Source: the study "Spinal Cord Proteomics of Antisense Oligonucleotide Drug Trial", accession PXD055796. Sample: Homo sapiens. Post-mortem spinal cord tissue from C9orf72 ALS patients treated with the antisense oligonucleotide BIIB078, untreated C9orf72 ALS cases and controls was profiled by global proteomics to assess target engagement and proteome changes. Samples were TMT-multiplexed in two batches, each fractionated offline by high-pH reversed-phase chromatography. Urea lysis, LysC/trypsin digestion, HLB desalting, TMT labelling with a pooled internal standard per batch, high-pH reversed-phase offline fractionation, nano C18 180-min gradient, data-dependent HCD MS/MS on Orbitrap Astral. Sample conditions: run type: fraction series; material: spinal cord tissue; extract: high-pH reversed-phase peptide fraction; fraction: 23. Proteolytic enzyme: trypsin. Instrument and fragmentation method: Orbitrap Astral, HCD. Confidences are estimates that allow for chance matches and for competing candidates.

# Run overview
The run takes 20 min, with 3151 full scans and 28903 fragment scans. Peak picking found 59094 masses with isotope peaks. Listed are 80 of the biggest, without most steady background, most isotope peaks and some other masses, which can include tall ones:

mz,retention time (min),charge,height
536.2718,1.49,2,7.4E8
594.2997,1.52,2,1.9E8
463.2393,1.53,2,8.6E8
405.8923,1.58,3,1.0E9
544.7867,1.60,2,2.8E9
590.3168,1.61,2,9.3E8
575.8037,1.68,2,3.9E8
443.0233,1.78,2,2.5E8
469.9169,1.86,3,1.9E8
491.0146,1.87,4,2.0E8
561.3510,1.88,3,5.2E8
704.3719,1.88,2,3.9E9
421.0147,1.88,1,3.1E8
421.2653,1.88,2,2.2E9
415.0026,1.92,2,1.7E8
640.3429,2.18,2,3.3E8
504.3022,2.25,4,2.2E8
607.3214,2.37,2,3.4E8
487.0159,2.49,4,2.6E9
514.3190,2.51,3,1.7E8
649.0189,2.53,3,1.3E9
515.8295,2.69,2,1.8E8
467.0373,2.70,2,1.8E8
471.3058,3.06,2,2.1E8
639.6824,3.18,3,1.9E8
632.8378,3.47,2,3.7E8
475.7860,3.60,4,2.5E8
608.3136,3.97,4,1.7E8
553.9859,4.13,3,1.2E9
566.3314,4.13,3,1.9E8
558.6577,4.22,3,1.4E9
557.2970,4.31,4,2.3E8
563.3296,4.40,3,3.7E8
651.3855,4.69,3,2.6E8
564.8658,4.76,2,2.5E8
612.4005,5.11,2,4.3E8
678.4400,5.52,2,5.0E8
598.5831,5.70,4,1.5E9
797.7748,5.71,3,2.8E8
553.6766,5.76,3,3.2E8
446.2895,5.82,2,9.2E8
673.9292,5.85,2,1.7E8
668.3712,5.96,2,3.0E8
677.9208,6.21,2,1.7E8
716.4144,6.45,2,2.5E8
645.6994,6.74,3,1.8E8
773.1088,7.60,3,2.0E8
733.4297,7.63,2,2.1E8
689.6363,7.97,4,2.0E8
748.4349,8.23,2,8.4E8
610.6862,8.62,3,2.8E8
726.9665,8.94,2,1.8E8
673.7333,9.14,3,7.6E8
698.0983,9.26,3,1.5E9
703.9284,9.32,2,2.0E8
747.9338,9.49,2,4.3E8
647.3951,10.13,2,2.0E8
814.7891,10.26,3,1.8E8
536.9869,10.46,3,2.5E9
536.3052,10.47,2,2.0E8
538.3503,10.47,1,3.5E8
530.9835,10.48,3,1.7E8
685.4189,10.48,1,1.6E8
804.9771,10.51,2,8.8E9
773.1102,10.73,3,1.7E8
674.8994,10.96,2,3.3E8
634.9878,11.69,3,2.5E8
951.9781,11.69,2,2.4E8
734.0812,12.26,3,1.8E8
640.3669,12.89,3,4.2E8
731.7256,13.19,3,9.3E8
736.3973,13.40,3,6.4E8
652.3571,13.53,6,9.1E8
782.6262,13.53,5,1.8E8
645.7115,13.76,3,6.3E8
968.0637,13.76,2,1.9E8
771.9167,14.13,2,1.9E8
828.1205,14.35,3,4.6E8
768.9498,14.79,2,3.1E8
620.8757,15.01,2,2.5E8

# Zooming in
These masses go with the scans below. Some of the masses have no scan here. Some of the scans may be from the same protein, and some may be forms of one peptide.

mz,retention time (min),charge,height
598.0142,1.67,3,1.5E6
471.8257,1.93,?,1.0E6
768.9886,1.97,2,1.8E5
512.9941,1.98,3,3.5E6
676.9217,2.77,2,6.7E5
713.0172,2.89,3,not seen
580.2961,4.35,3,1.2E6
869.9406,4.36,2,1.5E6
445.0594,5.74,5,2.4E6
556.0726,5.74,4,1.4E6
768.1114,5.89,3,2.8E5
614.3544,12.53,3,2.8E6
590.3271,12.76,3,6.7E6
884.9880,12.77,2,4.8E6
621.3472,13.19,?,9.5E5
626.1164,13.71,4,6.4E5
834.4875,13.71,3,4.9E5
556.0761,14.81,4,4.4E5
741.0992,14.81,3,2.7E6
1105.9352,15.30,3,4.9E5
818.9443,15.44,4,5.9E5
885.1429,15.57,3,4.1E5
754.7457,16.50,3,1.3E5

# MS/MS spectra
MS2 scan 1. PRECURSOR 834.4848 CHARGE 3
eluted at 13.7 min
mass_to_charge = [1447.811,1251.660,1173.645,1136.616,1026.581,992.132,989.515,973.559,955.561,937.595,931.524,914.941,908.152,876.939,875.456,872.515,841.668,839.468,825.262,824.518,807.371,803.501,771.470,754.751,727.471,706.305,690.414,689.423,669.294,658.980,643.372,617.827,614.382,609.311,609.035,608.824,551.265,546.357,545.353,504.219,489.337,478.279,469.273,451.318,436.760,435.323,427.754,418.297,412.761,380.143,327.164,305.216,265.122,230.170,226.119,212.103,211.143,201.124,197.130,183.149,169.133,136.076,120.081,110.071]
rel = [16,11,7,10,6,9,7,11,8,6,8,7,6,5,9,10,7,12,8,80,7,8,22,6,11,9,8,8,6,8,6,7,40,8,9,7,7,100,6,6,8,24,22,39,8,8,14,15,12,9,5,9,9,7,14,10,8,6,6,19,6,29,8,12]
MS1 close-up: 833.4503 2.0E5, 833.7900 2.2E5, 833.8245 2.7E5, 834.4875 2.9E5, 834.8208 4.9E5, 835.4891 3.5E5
Top candidate: (+304.21)-LQPQTTYDITVLPIYK(+304.21) - 0.99
Fragment ions:
136.076: imm. Y
183.149: int(LP-CO)
201.124: int(TV)
211.143: int(LP)
226.119: int(QP)
305.216: whole tag
327.164: int(PQT)
380.143: int(TYD)
412.761: y4++
418.297: b1
451.318: y1
546.357: b2
614.382: y2
706.305: int(PQTTYD)
727.471: y3
771.470: b4
824.518: y4
872.515: b5
937.595: y5
955.561: b6-H2O
973.559: b6
1136.616: b7
1251.660: b8

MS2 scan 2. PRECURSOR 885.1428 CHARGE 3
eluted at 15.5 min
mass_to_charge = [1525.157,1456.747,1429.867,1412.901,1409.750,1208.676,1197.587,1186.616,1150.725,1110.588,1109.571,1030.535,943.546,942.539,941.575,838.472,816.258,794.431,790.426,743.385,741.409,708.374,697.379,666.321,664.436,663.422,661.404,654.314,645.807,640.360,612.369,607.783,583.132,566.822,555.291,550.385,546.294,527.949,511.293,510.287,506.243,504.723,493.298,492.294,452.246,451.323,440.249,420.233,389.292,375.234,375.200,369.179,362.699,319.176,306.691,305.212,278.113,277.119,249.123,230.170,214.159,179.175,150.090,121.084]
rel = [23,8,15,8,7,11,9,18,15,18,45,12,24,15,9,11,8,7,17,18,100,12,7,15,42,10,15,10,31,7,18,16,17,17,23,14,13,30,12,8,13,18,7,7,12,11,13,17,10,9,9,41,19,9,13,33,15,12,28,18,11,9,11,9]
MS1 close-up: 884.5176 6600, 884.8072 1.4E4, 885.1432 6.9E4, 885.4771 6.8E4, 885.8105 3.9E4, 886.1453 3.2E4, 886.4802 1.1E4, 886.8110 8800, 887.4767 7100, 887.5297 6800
Top candidate: (+304.21)-TSFTPVGDVFELNFMNVK(+304.21) - 0.99
Fragment ions:
305.212: whole tag
369.179: int(PVGD)
375.200: int(LNF)
451.323: y1
493.298: b2
506.243: int(LNFM)
550.385: y2
612.369: a3
640.360: b3
664.436: y3
741.409: b4
838.472: b5
942.539: y5
1109.571: b8

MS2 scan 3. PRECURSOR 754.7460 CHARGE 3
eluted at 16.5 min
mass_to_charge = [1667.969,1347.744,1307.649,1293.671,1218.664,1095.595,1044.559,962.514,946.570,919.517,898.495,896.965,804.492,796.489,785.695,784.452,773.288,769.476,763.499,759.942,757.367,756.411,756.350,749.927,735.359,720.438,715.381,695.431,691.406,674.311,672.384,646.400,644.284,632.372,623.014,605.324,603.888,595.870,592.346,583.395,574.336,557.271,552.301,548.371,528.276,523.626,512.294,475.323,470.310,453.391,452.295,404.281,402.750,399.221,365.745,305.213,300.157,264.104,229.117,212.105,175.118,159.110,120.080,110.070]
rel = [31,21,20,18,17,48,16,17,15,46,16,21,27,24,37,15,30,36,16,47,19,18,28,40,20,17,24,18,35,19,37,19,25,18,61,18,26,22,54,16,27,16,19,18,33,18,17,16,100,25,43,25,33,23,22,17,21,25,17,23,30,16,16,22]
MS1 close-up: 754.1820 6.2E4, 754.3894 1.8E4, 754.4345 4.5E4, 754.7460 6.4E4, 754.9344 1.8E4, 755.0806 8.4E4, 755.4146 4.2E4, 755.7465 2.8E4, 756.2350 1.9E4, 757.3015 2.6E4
Top candidate: (+304.21)-WTVLDAIDQM(+15.99)WLPVVR - 0.99
Fragment ions:
175.118: y1
300.157: int(LDA)
305.213: whole tag
399.221: int(VLDA)
452.295: y4-H2O
470.310: y4
574.336: b2-H2O
583.395: y5
592.346: b2
691.406: b3
769.476: y6
804.492: b4
919.517: b5
1044.559: y8
1095.595: y9-CH4SO
1218.664: b8

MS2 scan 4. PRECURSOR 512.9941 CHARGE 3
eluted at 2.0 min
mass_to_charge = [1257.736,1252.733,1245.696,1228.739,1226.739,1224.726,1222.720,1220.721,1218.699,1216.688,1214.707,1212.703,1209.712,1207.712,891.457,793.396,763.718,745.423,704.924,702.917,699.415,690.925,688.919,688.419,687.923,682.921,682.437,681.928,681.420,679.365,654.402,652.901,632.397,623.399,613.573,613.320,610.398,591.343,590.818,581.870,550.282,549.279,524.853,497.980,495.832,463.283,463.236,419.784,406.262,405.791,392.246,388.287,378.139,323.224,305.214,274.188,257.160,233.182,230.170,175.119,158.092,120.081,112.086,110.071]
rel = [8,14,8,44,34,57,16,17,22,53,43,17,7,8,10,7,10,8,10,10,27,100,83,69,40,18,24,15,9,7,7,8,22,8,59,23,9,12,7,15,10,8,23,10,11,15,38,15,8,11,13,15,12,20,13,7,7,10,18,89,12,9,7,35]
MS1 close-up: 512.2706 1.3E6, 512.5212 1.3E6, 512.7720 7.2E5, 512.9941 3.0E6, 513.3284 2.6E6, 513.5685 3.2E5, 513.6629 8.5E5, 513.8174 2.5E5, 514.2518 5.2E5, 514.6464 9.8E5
Top candidate: (+304.21)-TK(+304.21)PLNTVR - 0.99
Fragment ions:
112.086: imm. R-NH3
158.092: y1-NH3
175.119: y1
257.160: y2-NH3
274.188: y2
305.214: whole tag
406.262: b1
419.784: b2++
524.853: b4++
581.870: b5++
623.399: b6-H2O++
632.397: b6++
681.928: b7++
699.415: y6

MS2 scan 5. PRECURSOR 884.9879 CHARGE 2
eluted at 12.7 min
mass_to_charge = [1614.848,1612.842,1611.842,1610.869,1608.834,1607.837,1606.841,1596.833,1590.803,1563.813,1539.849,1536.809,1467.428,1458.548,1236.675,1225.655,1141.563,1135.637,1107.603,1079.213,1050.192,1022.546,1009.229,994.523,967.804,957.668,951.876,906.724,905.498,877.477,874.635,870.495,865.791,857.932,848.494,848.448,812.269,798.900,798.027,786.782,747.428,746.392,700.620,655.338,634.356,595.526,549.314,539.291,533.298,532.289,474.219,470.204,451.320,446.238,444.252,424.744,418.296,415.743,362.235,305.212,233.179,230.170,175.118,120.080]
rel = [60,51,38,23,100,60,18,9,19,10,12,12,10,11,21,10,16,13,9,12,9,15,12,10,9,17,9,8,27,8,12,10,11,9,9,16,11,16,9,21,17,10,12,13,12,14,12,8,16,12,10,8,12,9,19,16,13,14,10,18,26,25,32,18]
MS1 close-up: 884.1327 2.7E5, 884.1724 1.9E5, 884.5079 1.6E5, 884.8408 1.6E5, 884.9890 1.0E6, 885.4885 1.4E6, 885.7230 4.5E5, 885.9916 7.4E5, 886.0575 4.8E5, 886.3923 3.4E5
Top candidate: (+304.21)-GGNTLTGMALNFIR - 0.99
Fragment ions:
120.080: imm. F
175.118: y1
305.212: whole tag
362.235: b1
532.289: y4-NH3
533.298: b3
549.314: y4
634.356: b4
747.428: b5
848.494: b6
905.498: b7
1022.546: y9
1135.637: y10
1236.675: y11

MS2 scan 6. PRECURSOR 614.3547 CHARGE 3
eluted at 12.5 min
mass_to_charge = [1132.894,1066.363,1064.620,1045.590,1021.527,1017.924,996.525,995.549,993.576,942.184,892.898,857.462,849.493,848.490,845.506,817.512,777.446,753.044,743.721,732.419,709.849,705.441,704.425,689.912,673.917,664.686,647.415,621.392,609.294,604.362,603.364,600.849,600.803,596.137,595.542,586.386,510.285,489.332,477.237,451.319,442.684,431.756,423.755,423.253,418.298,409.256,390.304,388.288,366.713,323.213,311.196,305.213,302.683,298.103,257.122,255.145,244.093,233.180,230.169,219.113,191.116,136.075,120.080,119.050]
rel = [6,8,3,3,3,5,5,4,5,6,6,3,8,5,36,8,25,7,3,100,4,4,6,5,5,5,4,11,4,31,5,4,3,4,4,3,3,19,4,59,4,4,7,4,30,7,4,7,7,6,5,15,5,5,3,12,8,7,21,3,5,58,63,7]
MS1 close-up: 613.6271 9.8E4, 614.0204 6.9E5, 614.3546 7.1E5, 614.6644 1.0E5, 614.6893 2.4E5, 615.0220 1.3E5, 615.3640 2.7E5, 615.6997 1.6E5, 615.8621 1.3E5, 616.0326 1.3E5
Top candidate: not identified

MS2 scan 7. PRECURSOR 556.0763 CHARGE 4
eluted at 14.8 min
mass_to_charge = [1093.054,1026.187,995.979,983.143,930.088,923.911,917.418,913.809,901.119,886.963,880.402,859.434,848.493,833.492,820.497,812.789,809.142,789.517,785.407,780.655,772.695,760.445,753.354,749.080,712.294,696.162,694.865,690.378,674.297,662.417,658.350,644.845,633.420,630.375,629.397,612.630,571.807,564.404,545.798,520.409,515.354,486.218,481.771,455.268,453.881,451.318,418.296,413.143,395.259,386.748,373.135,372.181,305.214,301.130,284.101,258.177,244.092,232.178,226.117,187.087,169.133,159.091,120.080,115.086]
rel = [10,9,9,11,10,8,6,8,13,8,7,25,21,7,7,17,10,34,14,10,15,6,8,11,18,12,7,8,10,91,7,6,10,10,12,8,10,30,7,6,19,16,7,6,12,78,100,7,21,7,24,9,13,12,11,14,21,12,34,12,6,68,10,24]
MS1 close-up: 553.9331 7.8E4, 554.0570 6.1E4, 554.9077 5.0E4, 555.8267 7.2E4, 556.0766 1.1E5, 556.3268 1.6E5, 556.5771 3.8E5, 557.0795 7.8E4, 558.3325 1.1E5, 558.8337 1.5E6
Top candidate: (+304.21)-LPFWNEEIVPQIK(+304.21) - 0.99
Fragment ions:
120.080: imm. F
159.091: imm. W
226.117: int(PQ)
244.092: int(NE)
301.130: int(WN)
305.214: whole tag
373.135: int(NEE)
386.748: y4-NH3++
395.259: y4++
418.296: b1
451.318: y1
486.218: int(NEEI)
515.354: b2
564.404: y2
630.375: y8++
662.417: b3
789.517: y4
820.497: a4
848.493: b4

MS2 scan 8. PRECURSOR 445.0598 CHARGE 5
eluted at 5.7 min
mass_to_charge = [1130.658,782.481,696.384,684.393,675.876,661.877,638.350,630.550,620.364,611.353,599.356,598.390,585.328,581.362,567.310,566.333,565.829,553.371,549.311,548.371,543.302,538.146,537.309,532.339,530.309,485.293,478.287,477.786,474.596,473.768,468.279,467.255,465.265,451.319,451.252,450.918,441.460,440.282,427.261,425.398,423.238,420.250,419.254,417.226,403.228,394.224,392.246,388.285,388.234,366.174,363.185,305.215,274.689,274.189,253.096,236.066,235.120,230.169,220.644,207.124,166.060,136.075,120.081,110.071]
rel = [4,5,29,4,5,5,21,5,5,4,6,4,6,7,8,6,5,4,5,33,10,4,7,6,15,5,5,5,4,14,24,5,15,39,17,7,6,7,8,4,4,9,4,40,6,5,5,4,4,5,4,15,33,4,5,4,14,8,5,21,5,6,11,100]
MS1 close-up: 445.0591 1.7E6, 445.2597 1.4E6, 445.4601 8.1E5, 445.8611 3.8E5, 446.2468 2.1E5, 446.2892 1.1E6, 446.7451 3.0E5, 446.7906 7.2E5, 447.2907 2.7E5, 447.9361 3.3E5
Top candidate: (+304.21)-YLDHLLAHTAPHPK(+304.21) - 0.99
Fragment ions:
110.071: imm. H
136.075: imm. Y
207.124: int(PH-CO)
235.120: int(PH)
274.689: y2++
305.215: whole tag
366.174: int(LDH)
417.226: b4++
423.238: b8+++
427.261: y5++
440.282: a1
441.460: precursor-H2O^5
451.319: y1
468.279: b1
473.768: b5++
477.786: y6++
478.287: y6++ 13C
530.309: b6++
537.309: y7-H2O++
548.371: y2
553.371: a2
565.829: b7++
566.333: b7++ 13C
581.362: b2
675.876: b9-H2O++
696.384: b3
782.481: y4
1130.658: b7

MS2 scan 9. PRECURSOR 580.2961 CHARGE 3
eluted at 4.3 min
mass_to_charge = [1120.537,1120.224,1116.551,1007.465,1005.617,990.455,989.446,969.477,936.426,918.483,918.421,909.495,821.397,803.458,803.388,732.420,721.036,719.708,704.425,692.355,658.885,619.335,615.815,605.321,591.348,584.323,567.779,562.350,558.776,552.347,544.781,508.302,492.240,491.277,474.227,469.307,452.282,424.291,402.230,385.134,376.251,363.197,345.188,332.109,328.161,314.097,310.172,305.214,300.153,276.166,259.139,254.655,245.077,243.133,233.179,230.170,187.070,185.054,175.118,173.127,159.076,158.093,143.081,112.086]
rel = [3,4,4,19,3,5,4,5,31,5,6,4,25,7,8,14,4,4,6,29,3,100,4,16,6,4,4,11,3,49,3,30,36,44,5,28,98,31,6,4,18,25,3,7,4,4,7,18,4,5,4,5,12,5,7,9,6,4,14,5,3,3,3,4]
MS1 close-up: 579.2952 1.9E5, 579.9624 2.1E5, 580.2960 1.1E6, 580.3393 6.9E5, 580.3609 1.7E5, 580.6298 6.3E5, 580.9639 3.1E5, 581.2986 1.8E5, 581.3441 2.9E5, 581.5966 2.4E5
Top candidate: (+304.21)-ADQLADESLESTR - 0.99
Fragment ions:
112.086: imm. R-NH3
158.093: y1-NH3
159.076: int(AD-CO)
175.118: y1
187.070: int(AD)
243.133: int(LE)
245.077: int(DE)
259.139: y2-NH3
276.166: y2
300.153: int(LAD)
305.214: whole tag
314.097: int(DES-H2O)
332.109: int(DES)
345.188: y3-H2O
363.197: y3
376.251: b1
474.227: y4-H2O
491.277: b2
492.240: y4
605.321: y5
619.335: b3
692.355: y6
704.425: a4
732.420: b4
803.388: y7-H2O
803.458: b5
821.397: y7
918.421: y8-H2O
918.483: b6
936.426: y8
989.446: y9-H2O
1007.465: y9
1116.551: b8-H2O
1120.537: y10

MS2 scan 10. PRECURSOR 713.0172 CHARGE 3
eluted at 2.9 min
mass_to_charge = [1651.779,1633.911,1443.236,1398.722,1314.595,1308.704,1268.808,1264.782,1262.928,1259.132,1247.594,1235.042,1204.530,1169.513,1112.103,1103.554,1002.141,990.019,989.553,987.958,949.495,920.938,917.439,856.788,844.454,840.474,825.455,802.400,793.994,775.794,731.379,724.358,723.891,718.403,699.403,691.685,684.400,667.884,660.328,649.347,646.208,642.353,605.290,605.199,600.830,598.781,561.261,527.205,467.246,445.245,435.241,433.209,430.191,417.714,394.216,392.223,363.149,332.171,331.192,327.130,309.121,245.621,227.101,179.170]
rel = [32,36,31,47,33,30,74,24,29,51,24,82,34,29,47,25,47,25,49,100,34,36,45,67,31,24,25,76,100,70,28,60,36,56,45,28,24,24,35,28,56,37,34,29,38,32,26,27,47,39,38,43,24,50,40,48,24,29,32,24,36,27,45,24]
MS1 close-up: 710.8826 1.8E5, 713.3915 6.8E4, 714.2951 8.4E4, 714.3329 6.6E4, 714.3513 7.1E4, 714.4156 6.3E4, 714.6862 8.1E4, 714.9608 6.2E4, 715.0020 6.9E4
Top candidate: (+304.21)-LDQGSGASAEDAAVQEER - 0.90
Fragment ions:
433.209: y3
561.261: y4
660.328: y5
718.403: b4
731.379: y6
802.400: y7
844.454: b6-H2O
917.439: y8
1204.530: y11
1314.595: y13-H2O

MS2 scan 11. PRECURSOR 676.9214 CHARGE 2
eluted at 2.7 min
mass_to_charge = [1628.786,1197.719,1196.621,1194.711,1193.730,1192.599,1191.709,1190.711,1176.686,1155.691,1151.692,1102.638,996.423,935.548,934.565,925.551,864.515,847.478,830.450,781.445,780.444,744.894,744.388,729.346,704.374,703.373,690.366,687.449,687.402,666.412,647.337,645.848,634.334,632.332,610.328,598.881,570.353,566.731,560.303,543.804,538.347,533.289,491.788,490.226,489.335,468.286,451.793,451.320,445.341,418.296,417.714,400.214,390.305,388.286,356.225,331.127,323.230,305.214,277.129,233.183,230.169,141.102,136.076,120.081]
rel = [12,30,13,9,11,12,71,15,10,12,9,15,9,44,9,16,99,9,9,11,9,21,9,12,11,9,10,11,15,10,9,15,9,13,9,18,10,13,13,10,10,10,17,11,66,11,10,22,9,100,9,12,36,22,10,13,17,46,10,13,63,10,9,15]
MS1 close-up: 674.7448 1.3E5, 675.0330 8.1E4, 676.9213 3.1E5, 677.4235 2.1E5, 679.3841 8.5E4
Top candidate: (+304.21)-LAPTSQK(+304.21) - 0.70
Fragment ions:
305.214: whole tag
390.305: a1
418.296: b1
451.320: y1
468.286: y6++
489.335: b2
666.412: y3
687.449: b4
847.478: y5-NH3
864.515: y5
935.548: y6

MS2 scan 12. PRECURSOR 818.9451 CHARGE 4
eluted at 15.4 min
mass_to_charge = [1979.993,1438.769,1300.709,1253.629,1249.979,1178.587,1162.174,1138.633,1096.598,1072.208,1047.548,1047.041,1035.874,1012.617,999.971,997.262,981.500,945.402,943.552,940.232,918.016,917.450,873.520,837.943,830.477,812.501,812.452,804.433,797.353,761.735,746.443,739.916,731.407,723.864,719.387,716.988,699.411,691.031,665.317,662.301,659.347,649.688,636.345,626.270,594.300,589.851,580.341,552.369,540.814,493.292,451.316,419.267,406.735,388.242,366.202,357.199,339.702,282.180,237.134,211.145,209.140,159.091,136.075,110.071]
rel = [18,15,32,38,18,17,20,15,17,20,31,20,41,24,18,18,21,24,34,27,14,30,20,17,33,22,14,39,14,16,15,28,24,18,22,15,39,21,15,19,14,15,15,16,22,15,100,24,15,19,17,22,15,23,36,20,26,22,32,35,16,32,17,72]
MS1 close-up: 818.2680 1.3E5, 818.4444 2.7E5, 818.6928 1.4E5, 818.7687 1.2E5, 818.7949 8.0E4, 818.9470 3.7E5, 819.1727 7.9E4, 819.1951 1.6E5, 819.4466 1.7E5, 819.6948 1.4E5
Top candidate: (+304.21)-GGPQSVIHVLADEVQHC(+57.02)QSILNSLLPR picked at isotope +1 - 0.99
Fragment ions:
110.071: imm. H
540.814: b8++
699.411: y6
719.387: y12++
731.407: b5
739.916: b12++
804.433: b13++
812.452: b6-H2O
812.501: y7
830.477: b6
918.016: b15++
943.552: b7
981.500: y17-H2O++
1012.617: y9
1047.041: y18++
1047.548: y18++ 13C
1096.598: y19++
1300.709: y11
1979.993: y17

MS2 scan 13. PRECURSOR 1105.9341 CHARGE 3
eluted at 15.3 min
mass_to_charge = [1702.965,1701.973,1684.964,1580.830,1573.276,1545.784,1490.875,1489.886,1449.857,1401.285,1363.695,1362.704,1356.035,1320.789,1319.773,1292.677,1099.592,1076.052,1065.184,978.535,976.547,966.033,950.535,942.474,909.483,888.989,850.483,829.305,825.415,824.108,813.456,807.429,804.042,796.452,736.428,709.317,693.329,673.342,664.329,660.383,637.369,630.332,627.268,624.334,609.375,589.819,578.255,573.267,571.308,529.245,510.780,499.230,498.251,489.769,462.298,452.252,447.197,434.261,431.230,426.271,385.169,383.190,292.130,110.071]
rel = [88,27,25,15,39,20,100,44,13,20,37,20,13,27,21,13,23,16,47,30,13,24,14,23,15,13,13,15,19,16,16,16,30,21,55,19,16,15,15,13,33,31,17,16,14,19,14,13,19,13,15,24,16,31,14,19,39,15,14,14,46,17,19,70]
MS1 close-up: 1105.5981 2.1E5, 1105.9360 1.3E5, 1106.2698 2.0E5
Top candidate: (+304.21)-NAFVNQPTADLHPN(+0.98)GLPPSYTIILLFR picked at isotope +2 - 0.60
Fragment ions:
110.071: imm. H
462.298: a2
609.375: a3
637.369: b3
660.383: y11++
736.428: b4
850.483: b5
950.535: a6
976.547: y17++
978.535: b6
1099.592: precursor-NH3+++
1319.773: y11
1362.704: b10
1489.886: y13
1684.964: y15-NH3
1701.973: y15
1702.965: y15 13C

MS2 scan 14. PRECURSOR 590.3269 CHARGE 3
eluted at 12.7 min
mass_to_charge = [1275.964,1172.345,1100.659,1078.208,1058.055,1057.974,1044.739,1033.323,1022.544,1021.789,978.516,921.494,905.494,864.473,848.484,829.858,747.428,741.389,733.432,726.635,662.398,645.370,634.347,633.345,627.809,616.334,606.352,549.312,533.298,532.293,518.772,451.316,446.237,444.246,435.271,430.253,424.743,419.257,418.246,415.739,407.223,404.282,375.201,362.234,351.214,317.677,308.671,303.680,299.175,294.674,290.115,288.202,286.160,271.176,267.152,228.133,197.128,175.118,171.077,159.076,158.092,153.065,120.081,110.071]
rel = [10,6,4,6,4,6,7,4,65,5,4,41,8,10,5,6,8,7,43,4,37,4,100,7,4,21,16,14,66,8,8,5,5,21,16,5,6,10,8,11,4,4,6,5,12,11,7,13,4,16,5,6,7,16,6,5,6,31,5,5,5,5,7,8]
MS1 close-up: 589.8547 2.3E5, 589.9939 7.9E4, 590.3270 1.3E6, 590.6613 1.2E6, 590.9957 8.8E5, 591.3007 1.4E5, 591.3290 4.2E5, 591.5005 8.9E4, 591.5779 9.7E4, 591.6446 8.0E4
The same neutral mass as scan 5, in a different charge state and at about the same time. The peaks in common include that scan's b3, b4, b5, b6, b7, y1, y4 and y9.
Top candidate: (+304.21)-GGNTLTGMALNFIR - 0.99
Fragment ions:
120.081: imm. F
158.092: y1-NH3
159.076: int(TG)
175.118: y1
228.133: int(LN)
271.176: y2-NH3
288.202: y2
290.115: int(TGM)
362.234: b1
375.201: int(LNF)
418.246: y3-NH3
419.257: b2
435.271: y3
446.237: int(ALNF)
533.298: b3
549.312: y4
606.352: a4
616.334: b4-H2O
634.347: b4
645.370: y5-NH3
662.398: y5
733.432: y6
747.428: b5
848.484: b6
864.473: y7
905.494: b7
921.494: y8
1022.544: y9

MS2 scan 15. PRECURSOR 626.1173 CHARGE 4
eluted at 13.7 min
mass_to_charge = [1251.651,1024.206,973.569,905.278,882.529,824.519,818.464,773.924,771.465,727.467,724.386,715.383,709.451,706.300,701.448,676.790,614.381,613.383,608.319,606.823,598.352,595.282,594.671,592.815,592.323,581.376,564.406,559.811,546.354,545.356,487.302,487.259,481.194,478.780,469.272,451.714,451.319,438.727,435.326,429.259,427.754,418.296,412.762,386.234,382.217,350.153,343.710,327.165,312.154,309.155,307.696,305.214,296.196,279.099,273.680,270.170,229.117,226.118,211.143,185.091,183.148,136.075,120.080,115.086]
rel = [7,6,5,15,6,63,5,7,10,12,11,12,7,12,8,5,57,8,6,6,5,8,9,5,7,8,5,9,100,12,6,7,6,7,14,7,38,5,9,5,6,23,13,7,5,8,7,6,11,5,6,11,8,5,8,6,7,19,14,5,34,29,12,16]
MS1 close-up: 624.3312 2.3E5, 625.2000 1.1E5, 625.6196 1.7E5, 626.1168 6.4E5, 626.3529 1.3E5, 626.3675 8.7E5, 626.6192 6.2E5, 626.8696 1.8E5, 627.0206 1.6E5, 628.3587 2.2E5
Same neutral mass as scan 1, at another charge and at about the same time. Recurring here: scan 1's b4, b6, b8, y1, y2, y3, y4 and y4++.
Top candidate: (+304.21)-LQPQTTYDITVLPIYK(+304.21) - 0.99
Fragment ions:
136.075: imm. Y
183.148: int(LP-CO)
211.143: int(LP)
226.118: int(QP)
229.117: int(DI)
279.099: int(YD)
305.214: whole tag
307.696: y2++
309.155: int(PQT-H2O)
327.165: int(PQT)
412.762: y4++
418.296: b1
451.319: y1
481.194: int(TTYD)
546.354: b2
614.381: y2
706.300: int(PQTTYD)
709.451: y3-H2O
727.467: y3
771.465: b4
824.519: y4
973.569: b6
1251.651: b8

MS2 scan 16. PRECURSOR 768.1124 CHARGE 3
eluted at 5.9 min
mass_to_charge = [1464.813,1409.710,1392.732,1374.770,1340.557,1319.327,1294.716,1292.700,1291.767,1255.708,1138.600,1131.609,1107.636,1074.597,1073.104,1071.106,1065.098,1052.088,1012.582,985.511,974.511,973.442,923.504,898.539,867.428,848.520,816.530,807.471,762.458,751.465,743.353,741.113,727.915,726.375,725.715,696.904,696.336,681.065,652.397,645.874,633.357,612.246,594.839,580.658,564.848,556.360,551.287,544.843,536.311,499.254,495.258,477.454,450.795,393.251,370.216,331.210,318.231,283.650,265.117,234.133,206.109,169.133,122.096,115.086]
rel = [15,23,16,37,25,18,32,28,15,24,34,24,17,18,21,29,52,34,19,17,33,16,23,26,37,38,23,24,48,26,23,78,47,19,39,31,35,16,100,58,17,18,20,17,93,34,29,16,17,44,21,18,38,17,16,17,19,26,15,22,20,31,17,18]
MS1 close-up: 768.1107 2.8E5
Top candidate: (+304.21)-YK(+304.21)VEYYPVSGGK(+304.21) - 0.99
Fragment ions:
450.795: b2++
564.848: b4++
652.397: y4
727.915: b6++
751.465: y5
848.520: y6
1291.767: b5

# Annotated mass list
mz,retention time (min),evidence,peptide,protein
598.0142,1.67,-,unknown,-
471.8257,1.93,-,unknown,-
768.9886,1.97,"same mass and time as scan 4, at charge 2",(+304.21)-TK(+304.21)PLNTVR,COL12A1
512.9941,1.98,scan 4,(+304.21)-TK(+304.21)PLNTVR,COL12A1
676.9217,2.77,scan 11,(+304.21)-LAPTSQK(+304.21) (uncertain),"PHKA1, if the peptide is right"
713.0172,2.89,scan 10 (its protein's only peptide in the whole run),(+304.21)-LDQGSGASAEDAAVQEER,PLIN4 (rests on one peptide)
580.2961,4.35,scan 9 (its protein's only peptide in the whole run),(+304.21)-ADQLADESLESTR,SNAP25 (rests on one peptide)
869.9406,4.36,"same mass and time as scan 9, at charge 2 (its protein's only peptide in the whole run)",(+304.21)-ADQLADESLESTR,SNAP25 (rests on one peptide)
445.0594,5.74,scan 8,(+304.21)-YLDHLLAHTAPHPK(+304.21),PHKA1
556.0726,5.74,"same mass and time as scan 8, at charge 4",(+304.21)-YLDHLLAHTAPHPK(+304.21),PHKA1
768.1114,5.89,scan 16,(+304.21)-YK(+304.21)VEYYPVSGGK(+304.21),COL12A1
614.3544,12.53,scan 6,unknown,-
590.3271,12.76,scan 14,(+304.21)-GGNTLTGMALNFIR,COL12A1
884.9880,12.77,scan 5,(+304.21)-GGNTLTGMALNFIR,COL12A1
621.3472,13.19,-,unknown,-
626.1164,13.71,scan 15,(+304.21)-LQPQTTYDITVLPIYK(+304.21),COL12A1
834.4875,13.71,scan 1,(+304.21)-LQPQTTYDITVLPIYK(+304.21),COL12A1
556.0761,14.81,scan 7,(+304.21)-LPFWNEEIVPQIK(+304.21),PGAM4 (or a close relative)
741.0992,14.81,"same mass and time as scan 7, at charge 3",(+304.21)-LPFWNEEIVPQIK(+304.21),PGAM4 (or a close relative)
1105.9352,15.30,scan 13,(+304.21)-NAFVNQPTADLHPN(+0.98)GLPPSYTIILLFR picked at isotope +2 (uncertain),"COL12A1, if the peptide is right"
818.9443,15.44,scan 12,(+304.21)-GGPQSVIHVLADEVQHC(+57.02)QSILNSLLPR picked at isotope +1,PHKA1
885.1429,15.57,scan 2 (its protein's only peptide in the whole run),(+304.21)-TSFTPVGDVFELNFMNVK(+304.21),RPN2 (rests on one peptide)
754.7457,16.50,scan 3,(+304.21)-WTVLDAIDQM(+15.99)WLPVVR,PGAM4 (or a close relative)

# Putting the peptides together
- Scans 1, 4, 5, 14, 15 and 16: 4 peptides of Collagen alpha-1(XII) chain (COL12A1, Q99715). These scans cover residues 1055-1070, 1273-1286, 1415-1426 and 1841-1848 of its 3063 residues. Scan 13 may belong here too.
- Scans 3 and 7: 2 peptides of Probable phosphoglycerate mutase 4 (PGAM4, Q8N0Y7). These scans cover residues 68-83 and 164-176 of its 254 residues. Each could also come from a close relative.
- Scans 8 and 12: 2 peptides of Phosphorylase b kinase regulatory subunit alpha, skeletal muscle isoform (PHKA1, P46020). These scans cover residues 222-248 and 663-676 of its 1223 residues. Scan 11 may belong here too.